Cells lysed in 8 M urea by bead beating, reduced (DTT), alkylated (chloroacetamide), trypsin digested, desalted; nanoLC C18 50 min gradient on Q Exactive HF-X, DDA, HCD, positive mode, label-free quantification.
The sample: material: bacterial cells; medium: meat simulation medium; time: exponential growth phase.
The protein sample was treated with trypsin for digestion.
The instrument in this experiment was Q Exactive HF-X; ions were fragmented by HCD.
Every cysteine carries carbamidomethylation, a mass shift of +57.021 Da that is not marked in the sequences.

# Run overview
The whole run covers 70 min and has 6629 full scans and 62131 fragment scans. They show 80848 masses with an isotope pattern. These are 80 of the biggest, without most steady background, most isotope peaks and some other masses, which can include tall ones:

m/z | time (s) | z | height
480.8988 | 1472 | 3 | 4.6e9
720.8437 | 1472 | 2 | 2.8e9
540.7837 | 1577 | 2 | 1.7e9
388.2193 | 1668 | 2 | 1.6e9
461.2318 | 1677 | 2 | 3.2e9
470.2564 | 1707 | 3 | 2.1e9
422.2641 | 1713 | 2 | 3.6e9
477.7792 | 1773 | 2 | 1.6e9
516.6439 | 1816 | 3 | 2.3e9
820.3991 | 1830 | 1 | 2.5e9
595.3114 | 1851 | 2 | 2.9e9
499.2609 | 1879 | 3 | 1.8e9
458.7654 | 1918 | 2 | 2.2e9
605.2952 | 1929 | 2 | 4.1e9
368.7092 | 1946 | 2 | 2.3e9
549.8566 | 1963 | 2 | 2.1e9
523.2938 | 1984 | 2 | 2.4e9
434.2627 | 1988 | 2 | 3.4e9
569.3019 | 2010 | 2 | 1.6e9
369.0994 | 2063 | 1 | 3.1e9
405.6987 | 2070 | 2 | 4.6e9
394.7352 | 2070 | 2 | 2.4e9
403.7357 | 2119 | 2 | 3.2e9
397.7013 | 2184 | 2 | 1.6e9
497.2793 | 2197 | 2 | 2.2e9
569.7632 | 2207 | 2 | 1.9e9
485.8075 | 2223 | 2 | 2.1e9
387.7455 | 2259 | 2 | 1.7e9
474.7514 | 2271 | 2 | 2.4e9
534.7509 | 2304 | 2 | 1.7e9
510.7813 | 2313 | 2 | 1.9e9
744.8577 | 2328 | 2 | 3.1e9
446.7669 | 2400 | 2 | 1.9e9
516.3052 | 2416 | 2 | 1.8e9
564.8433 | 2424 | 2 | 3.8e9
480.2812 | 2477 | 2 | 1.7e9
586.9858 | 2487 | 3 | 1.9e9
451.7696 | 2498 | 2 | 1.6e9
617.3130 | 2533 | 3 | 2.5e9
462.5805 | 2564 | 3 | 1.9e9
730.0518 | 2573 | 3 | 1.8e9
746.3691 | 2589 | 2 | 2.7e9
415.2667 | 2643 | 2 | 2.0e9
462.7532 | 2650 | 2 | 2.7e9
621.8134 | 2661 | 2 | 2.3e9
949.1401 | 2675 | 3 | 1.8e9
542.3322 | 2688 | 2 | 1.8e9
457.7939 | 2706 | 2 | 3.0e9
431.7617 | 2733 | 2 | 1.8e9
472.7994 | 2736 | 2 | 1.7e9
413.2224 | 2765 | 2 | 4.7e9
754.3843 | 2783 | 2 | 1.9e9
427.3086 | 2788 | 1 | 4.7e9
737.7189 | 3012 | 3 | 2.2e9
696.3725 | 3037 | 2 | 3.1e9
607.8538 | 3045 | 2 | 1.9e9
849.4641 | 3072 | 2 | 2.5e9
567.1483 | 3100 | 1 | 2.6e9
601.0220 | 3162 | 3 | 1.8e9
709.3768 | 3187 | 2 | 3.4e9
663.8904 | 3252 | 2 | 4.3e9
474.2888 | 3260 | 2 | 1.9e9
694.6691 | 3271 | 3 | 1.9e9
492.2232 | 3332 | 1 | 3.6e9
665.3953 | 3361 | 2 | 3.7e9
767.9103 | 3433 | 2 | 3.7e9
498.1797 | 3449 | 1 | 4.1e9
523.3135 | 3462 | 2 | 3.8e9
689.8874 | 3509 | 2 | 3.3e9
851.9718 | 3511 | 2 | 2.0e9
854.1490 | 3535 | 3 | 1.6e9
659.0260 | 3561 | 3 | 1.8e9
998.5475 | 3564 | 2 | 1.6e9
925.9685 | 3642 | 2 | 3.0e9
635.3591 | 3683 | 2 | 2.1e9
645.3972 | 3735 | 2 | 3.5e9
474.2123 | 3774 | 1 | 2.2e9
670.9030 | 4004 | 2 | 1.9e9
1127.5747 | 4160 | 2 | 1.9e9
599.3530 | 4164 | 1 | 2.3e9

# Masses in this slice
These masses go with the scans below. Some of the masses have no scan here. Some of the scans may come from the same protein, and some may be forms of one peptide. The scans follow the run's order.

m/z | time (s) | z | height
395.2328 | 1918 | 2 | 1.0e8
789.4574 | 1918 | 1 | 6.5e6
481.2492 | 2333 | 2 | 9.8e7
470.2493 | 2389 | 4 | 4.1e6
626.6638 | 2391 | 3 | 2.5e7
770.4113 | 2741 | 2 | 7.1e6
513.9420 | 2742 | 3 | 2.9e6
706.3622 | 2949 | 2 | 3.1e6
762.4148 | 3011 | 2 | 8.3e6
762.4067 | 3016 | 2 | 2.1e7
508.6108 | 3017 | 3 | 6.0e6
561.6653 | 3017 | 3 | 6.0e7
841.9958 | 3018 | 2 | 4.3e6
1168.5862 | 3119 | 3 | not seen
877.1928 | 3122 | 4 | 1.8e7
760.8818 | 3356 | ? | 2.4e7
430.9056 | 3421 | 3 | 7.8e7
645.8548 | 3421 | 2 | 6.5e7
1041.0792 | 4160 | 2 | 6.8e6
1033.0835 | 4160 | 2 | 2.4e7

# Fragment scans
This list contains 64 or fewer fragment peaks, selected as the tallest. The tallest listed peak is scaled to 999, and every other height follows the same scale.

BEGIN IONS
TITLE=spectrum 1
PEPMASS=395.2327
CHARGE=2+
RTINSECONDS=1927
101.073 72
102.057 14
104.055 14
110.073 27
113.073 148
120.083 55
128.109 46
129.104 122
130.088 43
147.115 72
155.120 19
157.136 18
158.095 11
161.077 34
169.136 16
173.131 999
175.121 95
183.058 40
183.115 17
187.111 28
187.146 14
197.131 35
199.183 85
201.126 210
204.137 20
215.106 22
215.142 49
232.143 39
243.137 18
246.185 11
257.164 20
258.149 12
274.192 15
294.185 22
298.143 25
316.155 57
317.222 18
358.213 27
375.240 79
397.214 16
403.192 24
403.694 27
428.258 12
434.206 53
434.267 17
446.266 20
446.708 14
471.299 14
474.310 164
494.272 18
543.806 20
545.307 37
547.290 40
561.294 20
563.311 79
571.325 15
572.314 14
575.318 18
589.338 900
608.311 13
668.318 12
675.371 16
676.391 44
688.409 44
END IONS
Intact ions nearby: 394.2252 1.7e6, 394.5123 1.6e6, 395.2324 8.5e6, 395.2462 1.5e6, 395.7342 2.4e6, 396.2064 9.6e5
Peaks accounted for: y1 +R at 175.121; y2 +V at 274.192; y3 +T at 375.240; y4 +V at 474.310; y5 +D at 589.338; y6 +V at 688.409; b2 +TV at 201.126; b3 +D at 316.155; y1-NH3 at 158.095; y2-NH3 at 257.164; y3-NH3 at 358.213; y5-H2O at 571.325; y5-NH3 at 572.314; b2-H2O at 183.115; b3-H2O at 298.143; b4-H2O at 397.214; a2 at 173.131; internal VD-CO at 187.111; internal VD at 215.106
Sequence: TVDVTVR 0.99

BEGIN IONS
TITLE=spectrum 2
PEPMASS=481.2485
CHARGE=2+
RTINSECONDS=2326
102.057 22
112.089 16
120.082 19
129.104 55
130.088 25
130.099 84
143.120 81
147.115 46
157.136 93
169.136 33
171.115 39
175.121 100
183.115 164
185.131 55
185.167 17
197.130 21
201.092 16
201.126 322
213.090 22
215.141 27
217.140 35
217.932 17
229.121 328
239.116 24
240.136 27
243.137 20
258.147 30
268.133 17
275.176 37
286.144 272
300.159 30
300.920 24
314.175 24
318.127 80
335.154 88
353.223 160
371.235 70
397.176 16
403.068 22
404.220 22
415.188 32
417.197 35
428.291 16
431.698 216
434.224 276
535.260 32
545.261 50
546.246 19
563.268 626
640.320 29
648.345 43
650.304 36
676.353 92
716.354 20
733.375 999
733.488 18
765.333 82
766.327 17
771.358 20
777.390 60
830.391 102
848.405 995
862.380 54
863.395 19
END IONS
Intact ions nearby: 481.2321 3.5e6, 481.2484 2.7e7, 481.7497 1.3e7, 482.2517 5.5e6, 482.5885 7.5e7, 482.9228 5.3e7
Peaks accounted for: y1 +R at 175.121; y2 +C at 335.154; y3 +V at 434.224; y4 +E at 563.268; y5 +L at 676.353; y6 +G at 733.375; y7 +D at 848.405; b2 +ID at 229.121; b3 +G at 286.144; y2-NH3 at 318.127; y3-NH3 at 417.197; y4-H2O at 545.261; y4-NH3 at 546.246; y6-NH3 at 716.354; y7-H2O at 830.391; b3-H2O at 268.133; a2 at 201.126; a3 at 258.147; internal GL-CO at 143.120; internal GL at 171.115; internal LE-CO at 215.141; internal LE at 243.137; internal GLE at 300.159; internal DGLE at 415.188; immonium E at 102.057; immonium R-NH3 at 112.089
Sequence: IDGLEVCR 0.99
Further peaks fit a co-eluting peptide: IAELMEAGK, 2+, precursor 481.26. Ions: y1 at 147.115; b2 at 185.131; y3 at 275.176; b3 at 314.175; y4 at 404.220; y5 at 535.260; y6 at 648.345; y7 at 777.390

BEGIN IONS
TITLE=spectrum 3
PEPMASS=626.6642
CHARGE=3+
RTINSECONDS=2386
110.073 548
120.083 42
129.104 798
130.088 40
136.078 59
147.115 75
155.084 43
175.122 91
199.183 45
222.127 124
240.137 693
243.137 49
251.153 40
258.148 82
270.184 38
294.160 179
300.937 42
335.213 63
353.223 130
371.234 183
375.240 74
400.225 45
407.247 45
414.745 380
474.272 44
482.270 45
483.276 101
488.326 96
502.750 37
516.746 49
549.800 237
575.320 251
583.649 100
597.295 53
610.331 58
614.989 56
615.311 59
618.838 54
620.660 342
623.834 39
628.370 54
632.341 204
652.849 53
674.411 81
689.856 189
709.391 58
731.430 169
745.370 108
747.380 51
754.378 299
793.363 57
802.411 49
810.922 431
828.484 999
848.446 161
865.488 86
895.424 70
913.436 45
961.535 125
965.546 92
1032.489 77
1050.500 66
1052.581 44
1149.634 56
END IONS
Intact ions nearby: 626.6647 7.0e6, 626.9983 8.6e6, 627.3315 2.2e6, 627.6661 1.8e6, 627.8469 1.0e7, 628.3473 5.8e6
Peaks accounted for: y1 +R at 175.122; y3 +VT at 375.240; y4 +L at 488.326; y5 +W at 674.411; y6 +G at 731.430; y7 +P at 828.484; y7++ at 414.745; y8 +H at 965.546; y8++ at 483.276; y9 +S at 1052.581; y10 +P at 1149.634; y10++ at 575.320; y11++ +N at 632.341; y12++ +D at 689.856; y13++ +E at 754.378; y14++ +I at 810.922; y15+++ +K at 583.649; b2 +EK at 258.148; b3 +I at 371.234; b5 +ED at 615.311; b8 +NPS at 913.436; b9 +H at 1050.500; y8-H2O++ at 474.272; y11-NH3++ at 623.834; y13-H2O++ at 745.370; y14-NH3++ at 802.411; b2-H2O at 240.137; b3-H2O at 353.223; b4-H2O at 482.270; b5-H2O at 597.295; b8-H2O at 895.424; b9-H2O at 1032.489; b9-H2O++ at 516.746; precursor-H2O+++ at 620.660; internal PG at 155.084; internal IE at 243.137; immonium H at 110.073
Sequence: EKIEDNPSHPGWLVTR 0.99

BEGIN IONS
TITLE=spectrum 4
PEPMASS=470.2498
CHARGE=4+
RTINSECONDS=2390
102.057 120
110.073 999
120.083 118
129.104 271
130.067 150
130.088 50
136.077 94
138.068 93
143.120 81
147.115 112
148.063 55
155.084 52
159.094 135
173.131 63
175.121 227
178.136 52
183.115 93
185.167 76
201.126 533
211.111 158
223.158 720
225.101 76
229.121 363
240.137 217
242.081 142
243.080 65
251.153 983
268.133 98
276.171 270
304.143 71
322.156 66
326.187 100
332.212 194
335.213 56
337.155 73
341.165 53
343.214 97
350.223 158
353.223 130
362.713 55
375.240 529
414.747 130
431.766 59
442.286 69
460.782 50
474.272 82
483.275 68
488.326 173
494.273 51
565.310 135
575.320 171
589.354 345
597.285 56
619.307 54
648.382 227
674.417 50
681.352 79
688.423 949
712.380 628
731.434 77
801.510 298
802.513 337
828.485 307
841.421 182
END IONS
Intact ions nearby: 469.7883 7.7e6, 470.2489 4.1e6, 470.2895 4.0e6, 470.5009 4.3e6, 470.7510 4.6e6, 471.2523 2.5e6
Same neutral mass as scan 3, in a different charge state and at about the same time. The peaks in common include that scan's y1, y3, y4, y6, y7, y7++, y8++ and y10++.
Peaks accounted for: y1 +R at 175.121; y2 +T at 276.171; y3 +V at 375.240; y4 +L at 488.326; y6 +GW at 731.434; y7 +P at 828.485; y7++ at 414.747; y8++ +H at 483.275; y10++ +PS at 575.320; y8-H2O++ at 474.272; b2-H2O at 240.137; b3-H2O at 353.223; a1 at 102.057; internal PSH-H2O at 304.143; internal PSH at 322.156; internal PGW at 341.165; immonium H at 110.073; immonium W at 159.094
Sequence: EKIEDNPSHPGWLVTR 0.99
Further peaks fit a co-eluting peptide: HLVFVPAR, 2+, precursor 469.79. Ions: b2 at 251.153; y3 at 343.214; b3 at 350.223; y4 at 442.286; y5 at 589.354; y6 at 688.423; y7 at 801.510

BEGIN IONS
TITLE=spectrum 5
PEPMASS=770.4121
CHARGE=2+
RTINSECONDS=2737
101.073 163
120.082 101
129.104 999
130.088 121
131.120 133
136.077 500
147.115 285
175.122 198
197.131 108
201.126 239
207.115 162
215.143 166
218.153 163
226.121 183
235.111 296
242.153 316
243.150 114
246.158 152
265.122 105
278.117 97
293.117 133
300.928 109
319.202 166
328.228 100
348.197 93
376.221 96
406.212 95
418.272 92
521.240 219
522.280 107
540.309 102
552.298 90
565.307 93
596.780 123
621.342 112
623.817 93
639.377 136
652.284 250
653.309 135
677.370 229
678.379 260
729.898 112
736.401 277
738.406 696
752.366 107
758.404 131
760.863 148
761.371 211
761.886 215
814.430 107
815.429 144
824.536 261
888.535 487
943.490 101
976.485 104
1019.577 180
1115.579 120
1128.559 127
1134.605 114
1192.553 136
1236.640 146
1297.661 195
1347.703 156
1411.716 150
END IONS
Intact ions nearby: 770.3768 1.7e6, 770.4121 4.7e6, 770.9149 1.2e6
Peaks accounted for: y1 +K at 147.115; y2 +A at 218.153; y3 +T at 319.202; y4 +V at 418.272; y5 +M(ox) at 565.307; y8 +PII at 888.535; y9 +M at 1019.577; y10 +D at 1134.605; y11 +Y at 1297.661; y12 +N at 1411.716; b2 +KN at 243.150; b3 +Y at 406.212; b4 +D at 521.240; b5 +M at 652.284; y1-H2O at 129.104; y1-NH3 at 130.088; y2-NH3 at 201.126; y8-CH4SO at 824.536; b2-NH3 at 226.121; precursor-CH4SO++ at 738.406; precursor-NH3++ at 761.886; immonium Y at 136.077
Sequence: KNYDMPIIM(ox)VTAK 0.99

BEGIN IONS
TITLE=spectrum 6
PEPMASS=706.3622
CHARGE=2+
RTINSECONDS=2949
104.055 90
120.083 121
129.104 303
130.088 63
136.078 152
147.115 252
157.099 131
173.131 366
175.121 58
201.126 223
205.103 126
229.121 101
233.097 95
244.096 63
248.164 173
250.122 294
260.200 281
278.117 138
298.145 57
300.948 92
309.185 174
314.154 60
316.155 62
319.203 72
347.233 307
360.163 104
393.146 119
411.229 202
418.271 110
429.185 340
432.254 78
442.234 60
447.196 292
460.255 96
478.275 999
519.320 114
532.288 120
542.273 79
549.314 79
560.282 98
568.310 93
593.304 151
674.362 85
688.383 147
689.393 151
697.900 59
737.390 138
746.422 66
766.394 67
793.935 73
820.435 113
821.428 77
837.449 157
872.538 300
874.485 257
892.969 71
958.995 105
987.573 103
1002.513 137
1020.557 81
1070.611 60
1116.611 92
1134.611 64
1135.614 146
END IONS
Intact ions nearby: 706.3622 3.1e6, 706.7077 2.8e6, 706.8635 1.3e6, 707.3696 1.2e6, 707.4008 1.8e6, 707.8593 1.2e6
Compared with scan 5, the neutral mass is about 128.10 Da lighter. The peaks in common include scan 5's y1, y3, y4 and y10. Moved by the same mass: scan 5's b3 to 278.117 (b2 here), b4 to 393.146 (b3 here).
Peaks accounted for: y1 +K at 147.115; y3 +TA at 319.203; y4 +V at 418.271; y5 +M at 549.314; y8 +PII at 872.538; y10 +DM(ox) at 1134.611; b2 +NY at 278.117; b3 +D at 393.146; y1-H2O at 129.104; y1-NH3 at 130.088; y2-NH3 at 201.126; y5-NH3 at 532.288; y10-CH4SO at 1070.611; a2 at 250.122; precursor-CH4SO++ at 674.362; immonium M at 104.055; immonium Y at 136.078
Sequence: NYDM(ox)PIIMVTAK 0.99
Further peaks fit a co-eluting peptide: LSDQSIDELEIGASNRLEK, 3+, precursor 706.37. Ions: b3 at 316.155; y6 at 746.422; y8 at 874.485; y9 at 987.573; y10 at 1116.611

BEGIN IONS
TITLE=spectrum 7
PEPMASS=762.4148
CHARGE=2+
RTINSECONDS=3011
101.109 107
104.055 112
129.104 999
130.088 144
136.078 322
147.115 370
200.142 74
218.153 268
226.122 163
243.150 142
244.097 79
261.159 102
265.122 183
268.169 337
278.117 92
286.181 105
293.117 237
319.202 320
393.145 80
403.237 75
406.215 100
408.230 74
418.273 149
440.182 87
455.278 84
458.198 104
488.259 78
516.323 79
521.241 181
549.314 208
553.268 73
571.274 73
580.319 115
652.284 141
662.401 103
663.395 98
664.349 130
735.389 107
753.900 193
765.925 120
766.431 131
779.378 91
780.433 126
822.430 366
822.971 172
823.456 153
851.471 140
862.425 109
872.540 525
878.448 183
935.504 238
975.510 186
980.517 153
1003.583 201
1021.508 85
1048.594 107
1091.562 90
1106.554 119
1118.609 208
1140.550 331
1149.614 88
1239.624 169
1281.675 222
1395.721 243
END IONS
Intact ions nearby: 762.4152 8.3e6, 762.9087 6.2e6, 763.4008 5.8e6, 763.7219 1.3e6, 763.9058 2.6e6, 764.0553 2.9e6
Relative to scan 5, this peptide measures about 15.99 Da lighter. Recurring here: scan 5's b2, b3, b4, b5, y1, y2, y3 and y4. Shifted by that mass: that scan's y5 to 549.314, y8 to 872.540, y9 to 1003.583, y10 to 1118.609, y11 to 1281.675.
Peaks accounted for: y1 +K at 147.115; y2 +A at 218.153; y3 +T at 319.202; y4 +V at 418.273; y5 +M at 549.314; y6 +I at 662.401; y8 +PI at 872.540; y9 +M at 1003.583; y10 +D at 1118.609; y11 +Y at 1281.675; y12 +N at 1395.721; b2 +KN at 243.150; b3 +Y at 406.215; b4 +D at 521.241; b5 +M at 652.284; b7 +PI at 862.425; b8 +I at 975.510; b8++ at 488.259; b9 +M at 1106.554; y1-H2O at 129.104; y1-NH3 at 130.088; y2-H2O at 200.142; b2-NH3 at 226.122; a1 at 101.109; precursor-NH3++ at 753.900; internal NY at 278.117; internal NYD at 393.145; internal MPII at 455.278; immonium M at 104.055; immonium Y at 136.078
Sequence: KNYDMPIIMVTAK 0.99
Further peaks fit a co-eluting peptide: ATIVCEASLSQFAK, 2+, precursor 762.90. Ions: b3 at 286.181; y5 at 580.319; y7 at 780.433; y8 at 851.471; y9 at 980.517; y10 at 1140.550; y11 at 1239.624

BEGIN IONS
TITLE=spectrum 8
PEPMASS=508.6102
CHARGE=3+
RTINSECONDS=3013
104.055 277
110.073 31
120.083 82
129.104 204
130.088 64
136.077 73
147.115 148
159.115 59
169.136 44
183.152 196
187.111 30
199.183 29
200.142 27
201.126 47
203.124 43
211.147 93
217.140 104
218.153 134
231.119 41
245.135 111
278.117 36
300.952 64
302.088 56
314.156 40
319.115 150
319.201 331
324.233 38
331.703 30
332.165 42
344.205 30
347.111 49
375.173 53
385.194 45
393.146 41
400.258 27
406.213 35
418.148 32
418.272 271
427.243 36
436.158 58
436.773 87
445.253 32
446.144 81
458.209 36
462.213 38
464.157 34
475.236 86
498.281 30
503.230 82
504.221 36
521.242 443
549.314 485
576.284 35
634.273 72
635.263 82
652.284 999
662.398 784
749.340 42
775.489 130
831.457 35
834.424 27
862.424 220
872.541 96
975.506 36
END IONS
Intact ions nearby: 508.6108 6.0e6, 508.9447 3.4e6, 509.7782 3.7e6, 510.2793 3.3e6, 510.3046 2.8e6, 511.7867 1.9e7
The same neutral mass as scan 7, at another charge and at about the same time. Recurring here: scan 7's b8, y1, y2, y3, y4, y5, y6 and y8.
Peaks accounted for: y1 +K at 147.115; y2 +A at 218.153; y3 +T at 319.201; y4 +V at 418.272; y5 +M at 549.314; y6 +I at 662.398; y6++ at 331.703; y7 +I at 775.489; y8 +P at 872.541; y8++ at 436.773; b3 +KNY at 406.213; b4 +D at 521.242; b5 +M at 652.284; b6 +P at 749.340; b6++ at 375.173; b7 +I at 862.424; b8 +I at 975.506; y1-H2O at 129.104; y1-NH3 at 130.088; y2-H2O at 200.142; y2-NH3 at 201.126; y4-H2O at 400.258; b4-H2O at 503.230; b5-H2O at 634.273; b5-NH3 at 635.263; a7 at 834.424; internal PI-CO at 183.152; internal MV-CO at 203.124; internal PI at 211.147; internal IM-CO at 217.140; internal MV at 231.119; internal IM at 245.135; internal NY at 278.117; internal PII at 324.233; internal IMV at 344.205; internal NYD at 393.146; internal IMVT at 445.253; immonium M at 104.055; immonium Y at 136.077
Sequence: KNYDMPIIMVTAK 0.99

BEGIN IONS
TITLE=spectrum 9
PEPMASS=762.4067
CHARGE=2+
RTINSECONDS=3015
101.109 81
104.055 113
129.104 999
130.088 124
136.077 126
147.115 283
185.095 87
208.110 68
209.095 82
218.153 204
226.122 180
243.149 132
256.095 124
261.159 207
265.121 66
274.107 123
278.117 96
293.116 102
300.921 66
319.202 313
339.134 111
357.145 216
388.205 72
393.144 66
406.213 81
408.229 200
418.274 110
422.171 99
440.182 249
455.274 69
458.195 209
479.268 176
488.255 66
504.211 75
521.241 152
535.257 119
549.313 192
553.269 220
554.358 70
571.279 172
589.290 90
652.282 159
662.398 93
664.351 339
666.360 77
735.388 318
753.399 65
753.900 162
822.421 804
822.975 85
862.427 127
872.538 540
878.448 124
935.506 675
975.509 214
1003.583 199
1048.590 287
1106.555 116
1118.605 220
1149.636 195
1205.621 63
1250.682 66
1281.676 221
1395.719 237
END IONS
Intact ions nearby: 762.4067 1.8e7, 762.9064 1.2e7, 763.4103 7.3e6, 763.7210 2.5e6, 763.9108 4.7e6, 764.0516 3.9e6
The same neutral mass as scan 8, in a different charge state and at about the same time. Shared peaks include that scan's b8, y1, y2, y3, y4, y5, y6 and y8.
Peaks accounted for: y1 +K at 147.115; y2 +A at 218.153; y3 +T at 319.202; y4 +V at 418.274; y5 +M at 549.313; y6 +I at 662.398; y8 +PI at 872.538; y9 +M at 1003.583; y10 +D at 1118.605; y11 +Y at 1281.676; y12 +N at 1395.719; b2 +KN at 243.149; b3 +Y at 406.213; b4 +D at 521.241; b5 +M at 652.282; b7 +PI at 862.427; b8 +I at 975.509; b8++ at 488.255; b9 +M at 1106.555; b10 +V at 1205.621; y1-H2O at 129.104; y1-NH3 at 130.088; b2-NH3 at 226.122; b3-H2O at 388.205; b4-NH3 at 504.211; a1 at 101.109; precursor-H2O++ at 753.399; precursor-NH3++ at 753.900; internal NY at 278.117; internal NYD at 393.144; internal MPII at 455.274; immonium M at 104.055; immonium Y at 136.077
Sequence: KNYDMPIIMVTAK 0.90

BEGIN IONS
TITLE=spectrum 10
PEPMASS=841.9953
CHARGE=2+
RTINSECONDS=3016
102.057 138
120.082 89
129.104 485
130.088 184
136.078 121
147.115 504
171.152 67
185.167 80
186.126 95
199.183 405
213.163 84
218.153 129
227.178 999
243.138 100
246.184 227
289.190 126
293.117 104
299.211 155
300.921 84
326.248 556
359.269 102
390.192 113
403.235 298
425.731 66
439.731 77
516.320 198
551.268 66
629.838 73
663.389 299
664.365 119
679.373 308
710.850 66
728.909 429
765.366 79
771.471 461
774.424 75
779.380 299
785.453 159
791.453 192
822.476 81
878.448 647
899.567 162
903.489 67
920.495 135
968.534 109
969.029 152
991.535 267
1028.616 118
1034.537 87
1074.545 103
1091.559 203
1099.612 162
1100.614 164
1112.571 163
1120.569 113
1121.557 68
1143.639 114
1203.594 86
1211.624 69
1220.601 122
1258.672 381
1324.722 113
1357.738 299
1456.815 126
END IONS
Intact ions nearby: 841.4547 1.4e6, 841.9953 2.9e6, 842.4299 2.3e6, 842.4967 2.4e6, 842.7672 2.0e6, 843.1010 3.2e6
Peaks accounted for: y1 +K at 147.115; y2 +V at 246.184; y3 +I at 359.269; y7 at 771.471; y8 +K at 899.567; y9 +E at 1028.616; y10 +D at 1143.639; y11 +D at 1258.672; y11++ at 629.838; y12 +V at 1357.738; y12++ at 679.373; y13 +V at 1456.815; y13++ at 728.909; y14++ +L at 785.453; b2 +IL at 227.178; b3 +V at 326.248; b12 at 1324.722; y1-H2O at 129.104; y1-NH3 at 130.088; a2 at 199.183; internal LV-CO at 185.167; internal LV at 213.163; immonium E at 102.057
Sequence: ILVVDDEKPISDIVK 0.99

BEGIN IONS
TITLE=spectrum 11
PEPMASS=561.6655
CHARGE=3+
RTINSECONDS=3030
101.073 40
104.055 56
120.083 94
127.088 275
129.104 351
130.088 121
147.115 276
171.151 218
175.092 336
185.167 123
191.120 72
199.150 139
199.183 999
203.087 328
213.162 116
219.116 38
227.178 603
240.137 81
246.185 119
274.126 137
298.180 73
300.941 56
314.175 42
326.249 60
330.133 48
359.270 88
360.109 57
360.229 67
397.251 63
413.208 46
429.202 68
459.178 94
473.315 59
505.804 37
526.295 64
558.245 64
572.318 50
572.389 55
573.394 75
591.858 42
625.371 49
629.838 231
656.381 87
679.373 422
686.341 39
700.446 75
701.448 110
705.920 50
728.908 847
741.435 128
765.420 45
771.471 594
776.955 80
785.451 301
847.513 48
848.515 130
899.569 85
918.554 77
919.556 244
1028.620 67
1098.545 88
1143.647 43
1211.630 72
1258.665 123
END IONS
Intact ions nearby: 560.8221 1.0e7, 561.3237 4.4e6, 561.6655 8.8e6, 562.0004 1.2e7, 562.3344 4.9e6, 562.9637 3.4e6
Same neutral mass as scan 10, in a different charge state and at about the same time. Recurring here: scan 10's y8, y9, y10, y11, y11++, y12++, y13++ and y14++.
Peaks accounted for: y1 +K at 147.115; y2 +V at 246.185; y3 +I at 359.270; y7 at 771.471; y8 +K at 899.569; y9 +E at 1028.620; y10 +D at 1143.647; y11 +D at 1258.665; y11++ at 629.838; y12++ +V at 679.373; y13++ +V at 728.908; y14++ +L at 785.451; b2 +IL at 227.178; b3 +V at 326.249; y1-H2O at 129.104; y1-NH3 at 130.088; y9-H2O++ at 505.804; a2 at 199.183; internal LV-CO at 185.167; internal LV at 213.162; internal PIS at 298.180; internal VVD at 314.175; internal VDD at 330.133; internal DDE at 360.109; internal PISD at 413.208; internal VVDD at 429.202; internal VDDE at 459.178; internal PISDI at 526.295
Sequence: ILVVDDEKPISDIVK 0.99
Further peaks fit a co-eluting peptide: AMAFQVLAAAK, 2+, precursor 560.82. Ions: b2 at 203.087; b3 at 274.126; y4 at 360.229; y5 at 473.315; y7 at 700.446; y8 at 847.513; y9 at 918.554

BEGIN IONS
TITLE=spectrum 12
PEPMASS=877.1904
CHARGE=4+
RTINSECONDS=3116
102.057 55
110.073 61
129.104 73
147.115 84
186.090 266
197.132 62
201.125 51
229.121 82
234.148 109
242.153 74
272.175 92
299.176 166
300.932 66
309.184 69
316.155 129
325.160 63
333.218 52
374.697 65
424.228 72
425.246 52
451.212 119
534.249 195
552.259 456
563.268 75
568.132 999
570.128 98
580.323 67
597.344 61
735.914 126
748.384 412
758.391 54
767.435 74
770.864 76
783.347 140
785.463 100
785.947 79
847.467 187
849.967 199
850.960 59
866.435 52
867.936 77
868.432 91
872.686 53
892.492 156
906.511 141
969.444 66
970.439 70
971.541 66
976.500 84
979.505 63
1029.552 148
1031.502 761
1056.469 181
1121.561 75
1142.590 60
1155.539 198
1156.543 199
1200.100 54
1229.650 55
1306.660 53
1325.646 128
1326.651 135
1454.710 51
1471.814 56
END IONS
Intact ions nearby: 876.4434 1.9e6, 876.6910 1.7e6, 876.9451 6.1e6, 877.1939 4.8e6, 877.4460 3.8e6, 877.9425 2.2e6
Peaks accounted for: y1 +K at 147.115; y2 +S at 234.148; y3 +V at 333.218; y8 at 892.492; y9 +H at 1029.552; y14++ at 735.914; y16++ +EV at 849.967; y17++ +I at 906.511; y21++ at 1142.590; y22++ +D at 1200.100; b5 at 451.212; b6 +T at 552.259; b7++ +P at 325.160; b8 +V at 748.384; b8++ at 374.697; b9++ +V at 424.228; b10 +E at 976.500; y1-H2O at 129.104; b6-H2O at 534.249; b7-H2O++ at 316.155; internal GAL at 242.153; internal PVVE at 425.246; immonium E at 102.057; immonium H at 110.073
Sequence: HGNAATPVVEEDDNNEIEVGALTVHPDAYIVSK with an M+2 precursor 0.95

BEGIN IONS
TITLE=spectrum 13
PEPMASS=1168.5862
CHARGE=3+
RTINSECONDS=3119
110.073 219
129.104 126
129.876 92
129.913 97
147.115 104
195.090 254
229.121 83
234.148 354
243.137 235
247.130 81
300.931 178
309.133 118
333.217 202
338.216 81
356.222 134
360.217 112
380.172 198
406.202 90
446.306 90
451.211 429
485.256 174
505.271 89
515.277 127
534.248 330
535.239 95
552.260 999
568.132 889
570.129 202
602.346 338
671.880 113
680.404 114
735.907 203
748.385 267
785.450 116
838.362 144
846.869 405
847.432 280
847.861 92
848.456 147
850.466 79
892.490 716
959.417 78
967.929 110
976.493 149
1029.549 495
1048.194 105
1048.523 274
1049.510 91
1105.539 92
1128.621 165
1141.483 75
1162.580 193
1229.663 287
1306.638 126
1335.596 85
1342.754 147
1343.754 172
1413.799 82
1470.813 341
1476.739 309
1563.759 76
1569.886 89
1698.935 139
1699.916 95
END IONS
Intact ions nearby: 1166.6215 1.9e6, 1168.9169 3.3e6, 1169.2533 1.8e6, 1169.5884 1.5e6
Peaks accounted for: y1 +K at 147.115; y2 +S at 234.148; y3 +V at 333.217; y4 +I at 446.306; y6 +AY at 680.404; y8 +PD at 892.490; y9 +H at 1029.549; y9++ at 515.277; y10 +V at 1128.621; y11 +T at 1229.663; y12 +L at 1342.754; y12++ at 671.880; y13 +A at 1413.799; y14 +G at 1470.813; y14++ at 735.907; y15 +V at 1569.886; y15++ at 785.450; y16 +E at 1698.935; y27++ at 1476.739; b2 +HG at 195.090; b3 +N at 309.133; b4 +A at 380.172; b5 +A at 451.211; b6 +T at 552.260; b8 +PV at 748.385; b10 +VE at 976.493; b11 +E at 1105.539; b13 +DD at 1335.596; b16++ +NNE at 846.869; b18++ +IE at 967.929; b25++ at 1306.638; y1-H2O at 129.104; b6-H2O at 534.248; b6-NH3 at 535.239; b16-NH3++ at 838.362; b18-NH3++ at 959.417; precursor-H2O+++ at 1162.580; internal VE at 229.121; internal EI at 243.137; immonium H at 110.073; y12 13C at 1343.754
Sequence: HGNAATPVVEEDDNNEIEVGALTVHPDAYIVSK 0.99

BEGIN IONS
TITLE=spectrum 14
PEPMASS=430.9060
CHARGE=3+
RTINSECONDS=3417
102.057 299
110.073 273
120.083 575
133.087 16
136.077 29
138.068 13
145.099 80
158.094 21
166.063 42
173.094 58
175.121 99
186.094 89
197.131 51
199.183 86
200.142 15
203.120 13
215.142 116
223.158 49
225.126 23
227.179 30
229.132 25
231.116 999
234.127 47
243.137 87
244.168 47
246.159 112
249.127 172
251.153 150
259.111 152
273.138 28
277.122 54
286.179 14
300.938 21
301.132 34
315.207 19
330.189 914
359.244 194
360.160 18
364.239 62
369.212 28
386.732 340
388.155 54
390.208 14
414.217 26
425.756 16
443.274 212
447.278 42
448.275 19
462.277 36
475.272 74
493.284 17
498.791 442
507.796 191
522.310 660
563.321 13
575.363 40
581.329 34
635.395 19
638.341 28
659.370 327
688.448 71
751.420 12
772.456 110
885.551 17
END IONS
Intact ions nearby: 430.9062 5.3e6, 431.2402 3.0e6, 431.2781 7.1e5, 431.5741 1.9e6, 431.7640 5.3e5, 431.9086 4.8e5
Peaks accounted for: y1 +R at 175.121; y2 +A at 246.159; y3 +L at 359.244; y4 +Y at 522.310; y5 +H at 659.370; y5++ at 330.189; y6 +L at 772.456; y6++ at 386.732; y7++ +L at 443.274; y8++ +E at 507.796; y9++ +F at 581.329; b2 +EF at 277.122; y1-NH3 at 158.094; y2-NH3 at 229.132; y8-H2O++ at 498.791; b2-H2O at 259.111; b3-H2O at 388.155; a1 at 102.057; a2 at 249.127; internal LL-CO at 199.183; internal EL-CO at 215.142; internal LH-CO at 223.158; internal EL-H2O at 225.126; internal LL at 227.179; internal EL at 243.137; internal LH at 251.153; internal HY-CO at 273.138; internal HY at 301.132; internal LLH at 364.239; internal FEL at 390.208; internal LHY at 414.217; internal ELLH at 493.284; immonium H at 110.073; immonium F at 120.083; immonium Y at 136.077
Sequence: EFELLHYLAR 0.99

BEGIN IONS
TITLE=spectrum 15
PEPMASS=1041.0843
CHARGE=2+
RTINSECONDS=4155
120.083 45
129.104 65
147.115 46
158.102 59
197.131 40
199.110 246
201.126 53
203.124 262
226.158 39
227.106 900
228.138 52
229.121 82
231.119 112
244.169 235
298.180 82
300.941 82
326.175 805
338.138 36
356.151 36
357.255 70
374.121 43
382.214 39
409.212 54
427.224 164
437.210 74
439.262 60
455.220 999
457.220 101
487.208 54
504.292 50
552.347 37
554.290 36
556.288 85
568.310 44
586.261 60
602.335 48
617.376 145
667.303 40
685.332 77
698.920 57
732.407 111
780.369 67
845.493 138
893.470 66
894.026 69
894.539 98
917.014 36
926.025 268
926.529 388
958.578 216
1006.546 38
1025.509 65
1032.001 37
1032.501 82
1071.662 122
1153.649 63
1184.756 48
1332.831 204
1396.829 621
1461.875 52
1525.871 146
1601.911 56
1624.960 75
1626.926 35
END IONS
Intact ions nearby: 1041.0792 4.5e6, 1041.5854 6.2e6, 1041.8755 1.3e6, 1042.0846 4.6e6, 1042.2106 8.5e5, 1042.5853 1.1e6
Peaks accounted for: y1 +K at 147.115; y2 +P at 244.169; y3 +L at 357.255; y4 +M(ox) at 504.292; y5 +L at 617.376; y6 +D at 732.407; y7 +L at 845.493; y8 +I at 958.578; y9 +I at 1071.662; y10 +L at 1184.756; y12 +PD at 1396.829; y12++ at 698.920; y13 +E at 1525.871; y16++ +PEV at 926.025; b2 +MV at 231.119; b4 +PE at 457.220; b5 +V at 556.288; b6 +E at 685.332; y1-H2O at 129.104; y2-H2O at 226.158; y12-CH4SO at 1332.831; y13-CH4SO at 1461.875; y16-CH4SO++ at 894.026; y16-H2O++ at 917.014; a2 at 203.124; internal VPE at 326.175; internal PDLI at 439.262; internal PEVE at 455.220; internal PDLII at 552.347; internal PEVEPD at 667.303; y16++ 13C at 926.529
Sequence: MVPEVEPDLIILDLM(ox)LPK 0.99

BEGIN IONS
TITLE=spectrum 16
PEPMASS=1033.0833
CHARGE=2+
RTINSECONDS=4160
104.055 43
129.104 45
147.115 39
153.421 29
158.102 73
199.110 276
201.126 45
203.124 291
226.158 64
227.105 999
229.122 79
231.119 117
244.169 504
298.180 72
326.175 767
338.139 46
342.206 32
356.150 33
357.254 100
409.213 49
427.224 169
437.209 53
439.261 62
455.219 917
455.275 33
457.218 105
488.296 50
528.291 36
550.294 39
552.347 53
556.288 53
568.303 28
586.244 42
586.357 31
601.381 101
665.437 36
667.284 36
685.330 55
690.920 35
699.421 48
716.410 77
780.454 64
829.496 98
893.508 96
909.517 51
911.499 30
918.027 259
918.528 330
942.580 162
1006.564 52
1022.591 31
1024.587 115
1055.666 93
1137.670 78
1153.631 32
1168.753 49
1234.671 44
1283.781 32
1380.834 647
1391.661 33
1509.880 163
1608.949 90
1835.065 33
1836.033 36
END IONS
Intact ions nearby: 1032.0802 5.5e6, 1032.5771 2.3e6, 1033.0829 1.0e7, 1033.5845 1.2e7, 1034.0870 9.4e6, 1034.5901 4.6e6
Compared with scan 15, this peptide measures about 16.00 Da lighter. Shared peaks include that scan's b2, b4, b5, b6, y1, y2 and y3. Shifted by that mass: that scan's y4 to 488.296, y5 to 601.381, y6 to 716.410, y7 to 829.496, y8 to 942.580.
Peaks accounted for: y1 +K at 147.115; y2 +P at 244.169; y3 +L at 357.254; y4 +M at 488.296; y5 +L at 601.381; y6 +D at 716.410; y7 +L at 829.496; y8 +I at 942.580; y9 +I at 1055.666; y10 +L at 1168.753; y11 +D at 1283.781; y12 +P at 1380.834; y12++ at 690.920; y13 +E at 1509.880; y14 +V at 1608.949; y16++ +PE at 918.027; b2 +MV at 231.119; b4 +PE at 457.218; b5 +V at 556.288; b6 +E at 685.330; y1-H2O at 129.104; y2-H2O at 226.158; y16-NH3++ at 909.517; a2 at 203.124; a5 at 528.291; internal VPE at 326.175; internal DLI at 342.206; internal PDLI at 439.261; internal PEVE at 455.219; internal LMLP at 455.275; internal PDLII at 552.347; immonium M at 104.055; y16++ 13C at 918.528
Sequence: MVPEVEPDLIILDLMLPK 0.99

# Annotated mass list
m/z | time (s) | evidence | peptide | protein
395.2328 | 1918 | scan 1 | TVDVTVR | yycF
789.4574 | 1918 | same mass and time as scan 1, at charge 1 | TVDVTVR | yycF
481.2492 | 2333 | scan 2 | IDGLEVCR | yycF
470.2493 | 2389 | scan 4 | EKIEDNPSHPGWLVTR | yycF
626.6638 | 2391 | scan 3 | EKIEDNPSHPGWLVTR | yycF
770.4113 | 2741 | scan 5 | KNYDMPIIM(ox)VTAK | yycF
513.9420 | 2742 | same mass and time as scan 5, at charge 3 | KNYDMPIIM(ox)VTAK | yycF
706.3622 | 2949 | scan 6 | NYDM(ox)PIIMVTAK | yycF
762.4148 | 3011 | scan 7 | KNYDMPIIMVTAK | yycF
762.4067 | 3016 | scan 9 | KNYDMPIIMVTAK | yycF
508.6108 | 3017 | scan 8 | KNYDMPIIMVTAK | yycF
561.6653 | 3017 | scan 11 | ILVVDDEKPISDIVK | yycF
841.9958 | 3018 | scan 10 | ILVVDDEKPISDIVK | yycF
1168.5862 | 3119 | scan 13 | HGNAATPVVEEDDNNEIEVGALTVHPDAYIVSK | yycF
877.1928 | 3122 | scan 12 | HGNAATPVVEEDDNNEIEVGALTVHPDAYIVSK with an M+2 precursor | yycF
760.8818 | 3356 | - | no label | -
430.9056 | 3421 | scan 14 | EFELLHYLAR | yycF
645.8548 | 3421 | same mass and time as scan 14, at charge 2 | EFELLHYLAR | yycF
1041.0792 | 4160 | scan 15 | MVPEVEPDLIILDLM(ox)LPK | yycF
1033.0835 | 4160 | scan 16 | MVPEVEPDLIILDLMLPK | yycF

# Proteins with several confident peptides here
- Scans 1, 2, 3, 4, 5, 6, 7, 8, 9, 10, 11, 12, 13, 14, 15 and 16: 9 peptides of Transcriptional regulatory protein WalR (yycF, A0AAW9JW43). These scans cover residues 4-18, 40-65, 69-81, 119-151, 162-171, 197-203 and 207-222 of its 235 residues.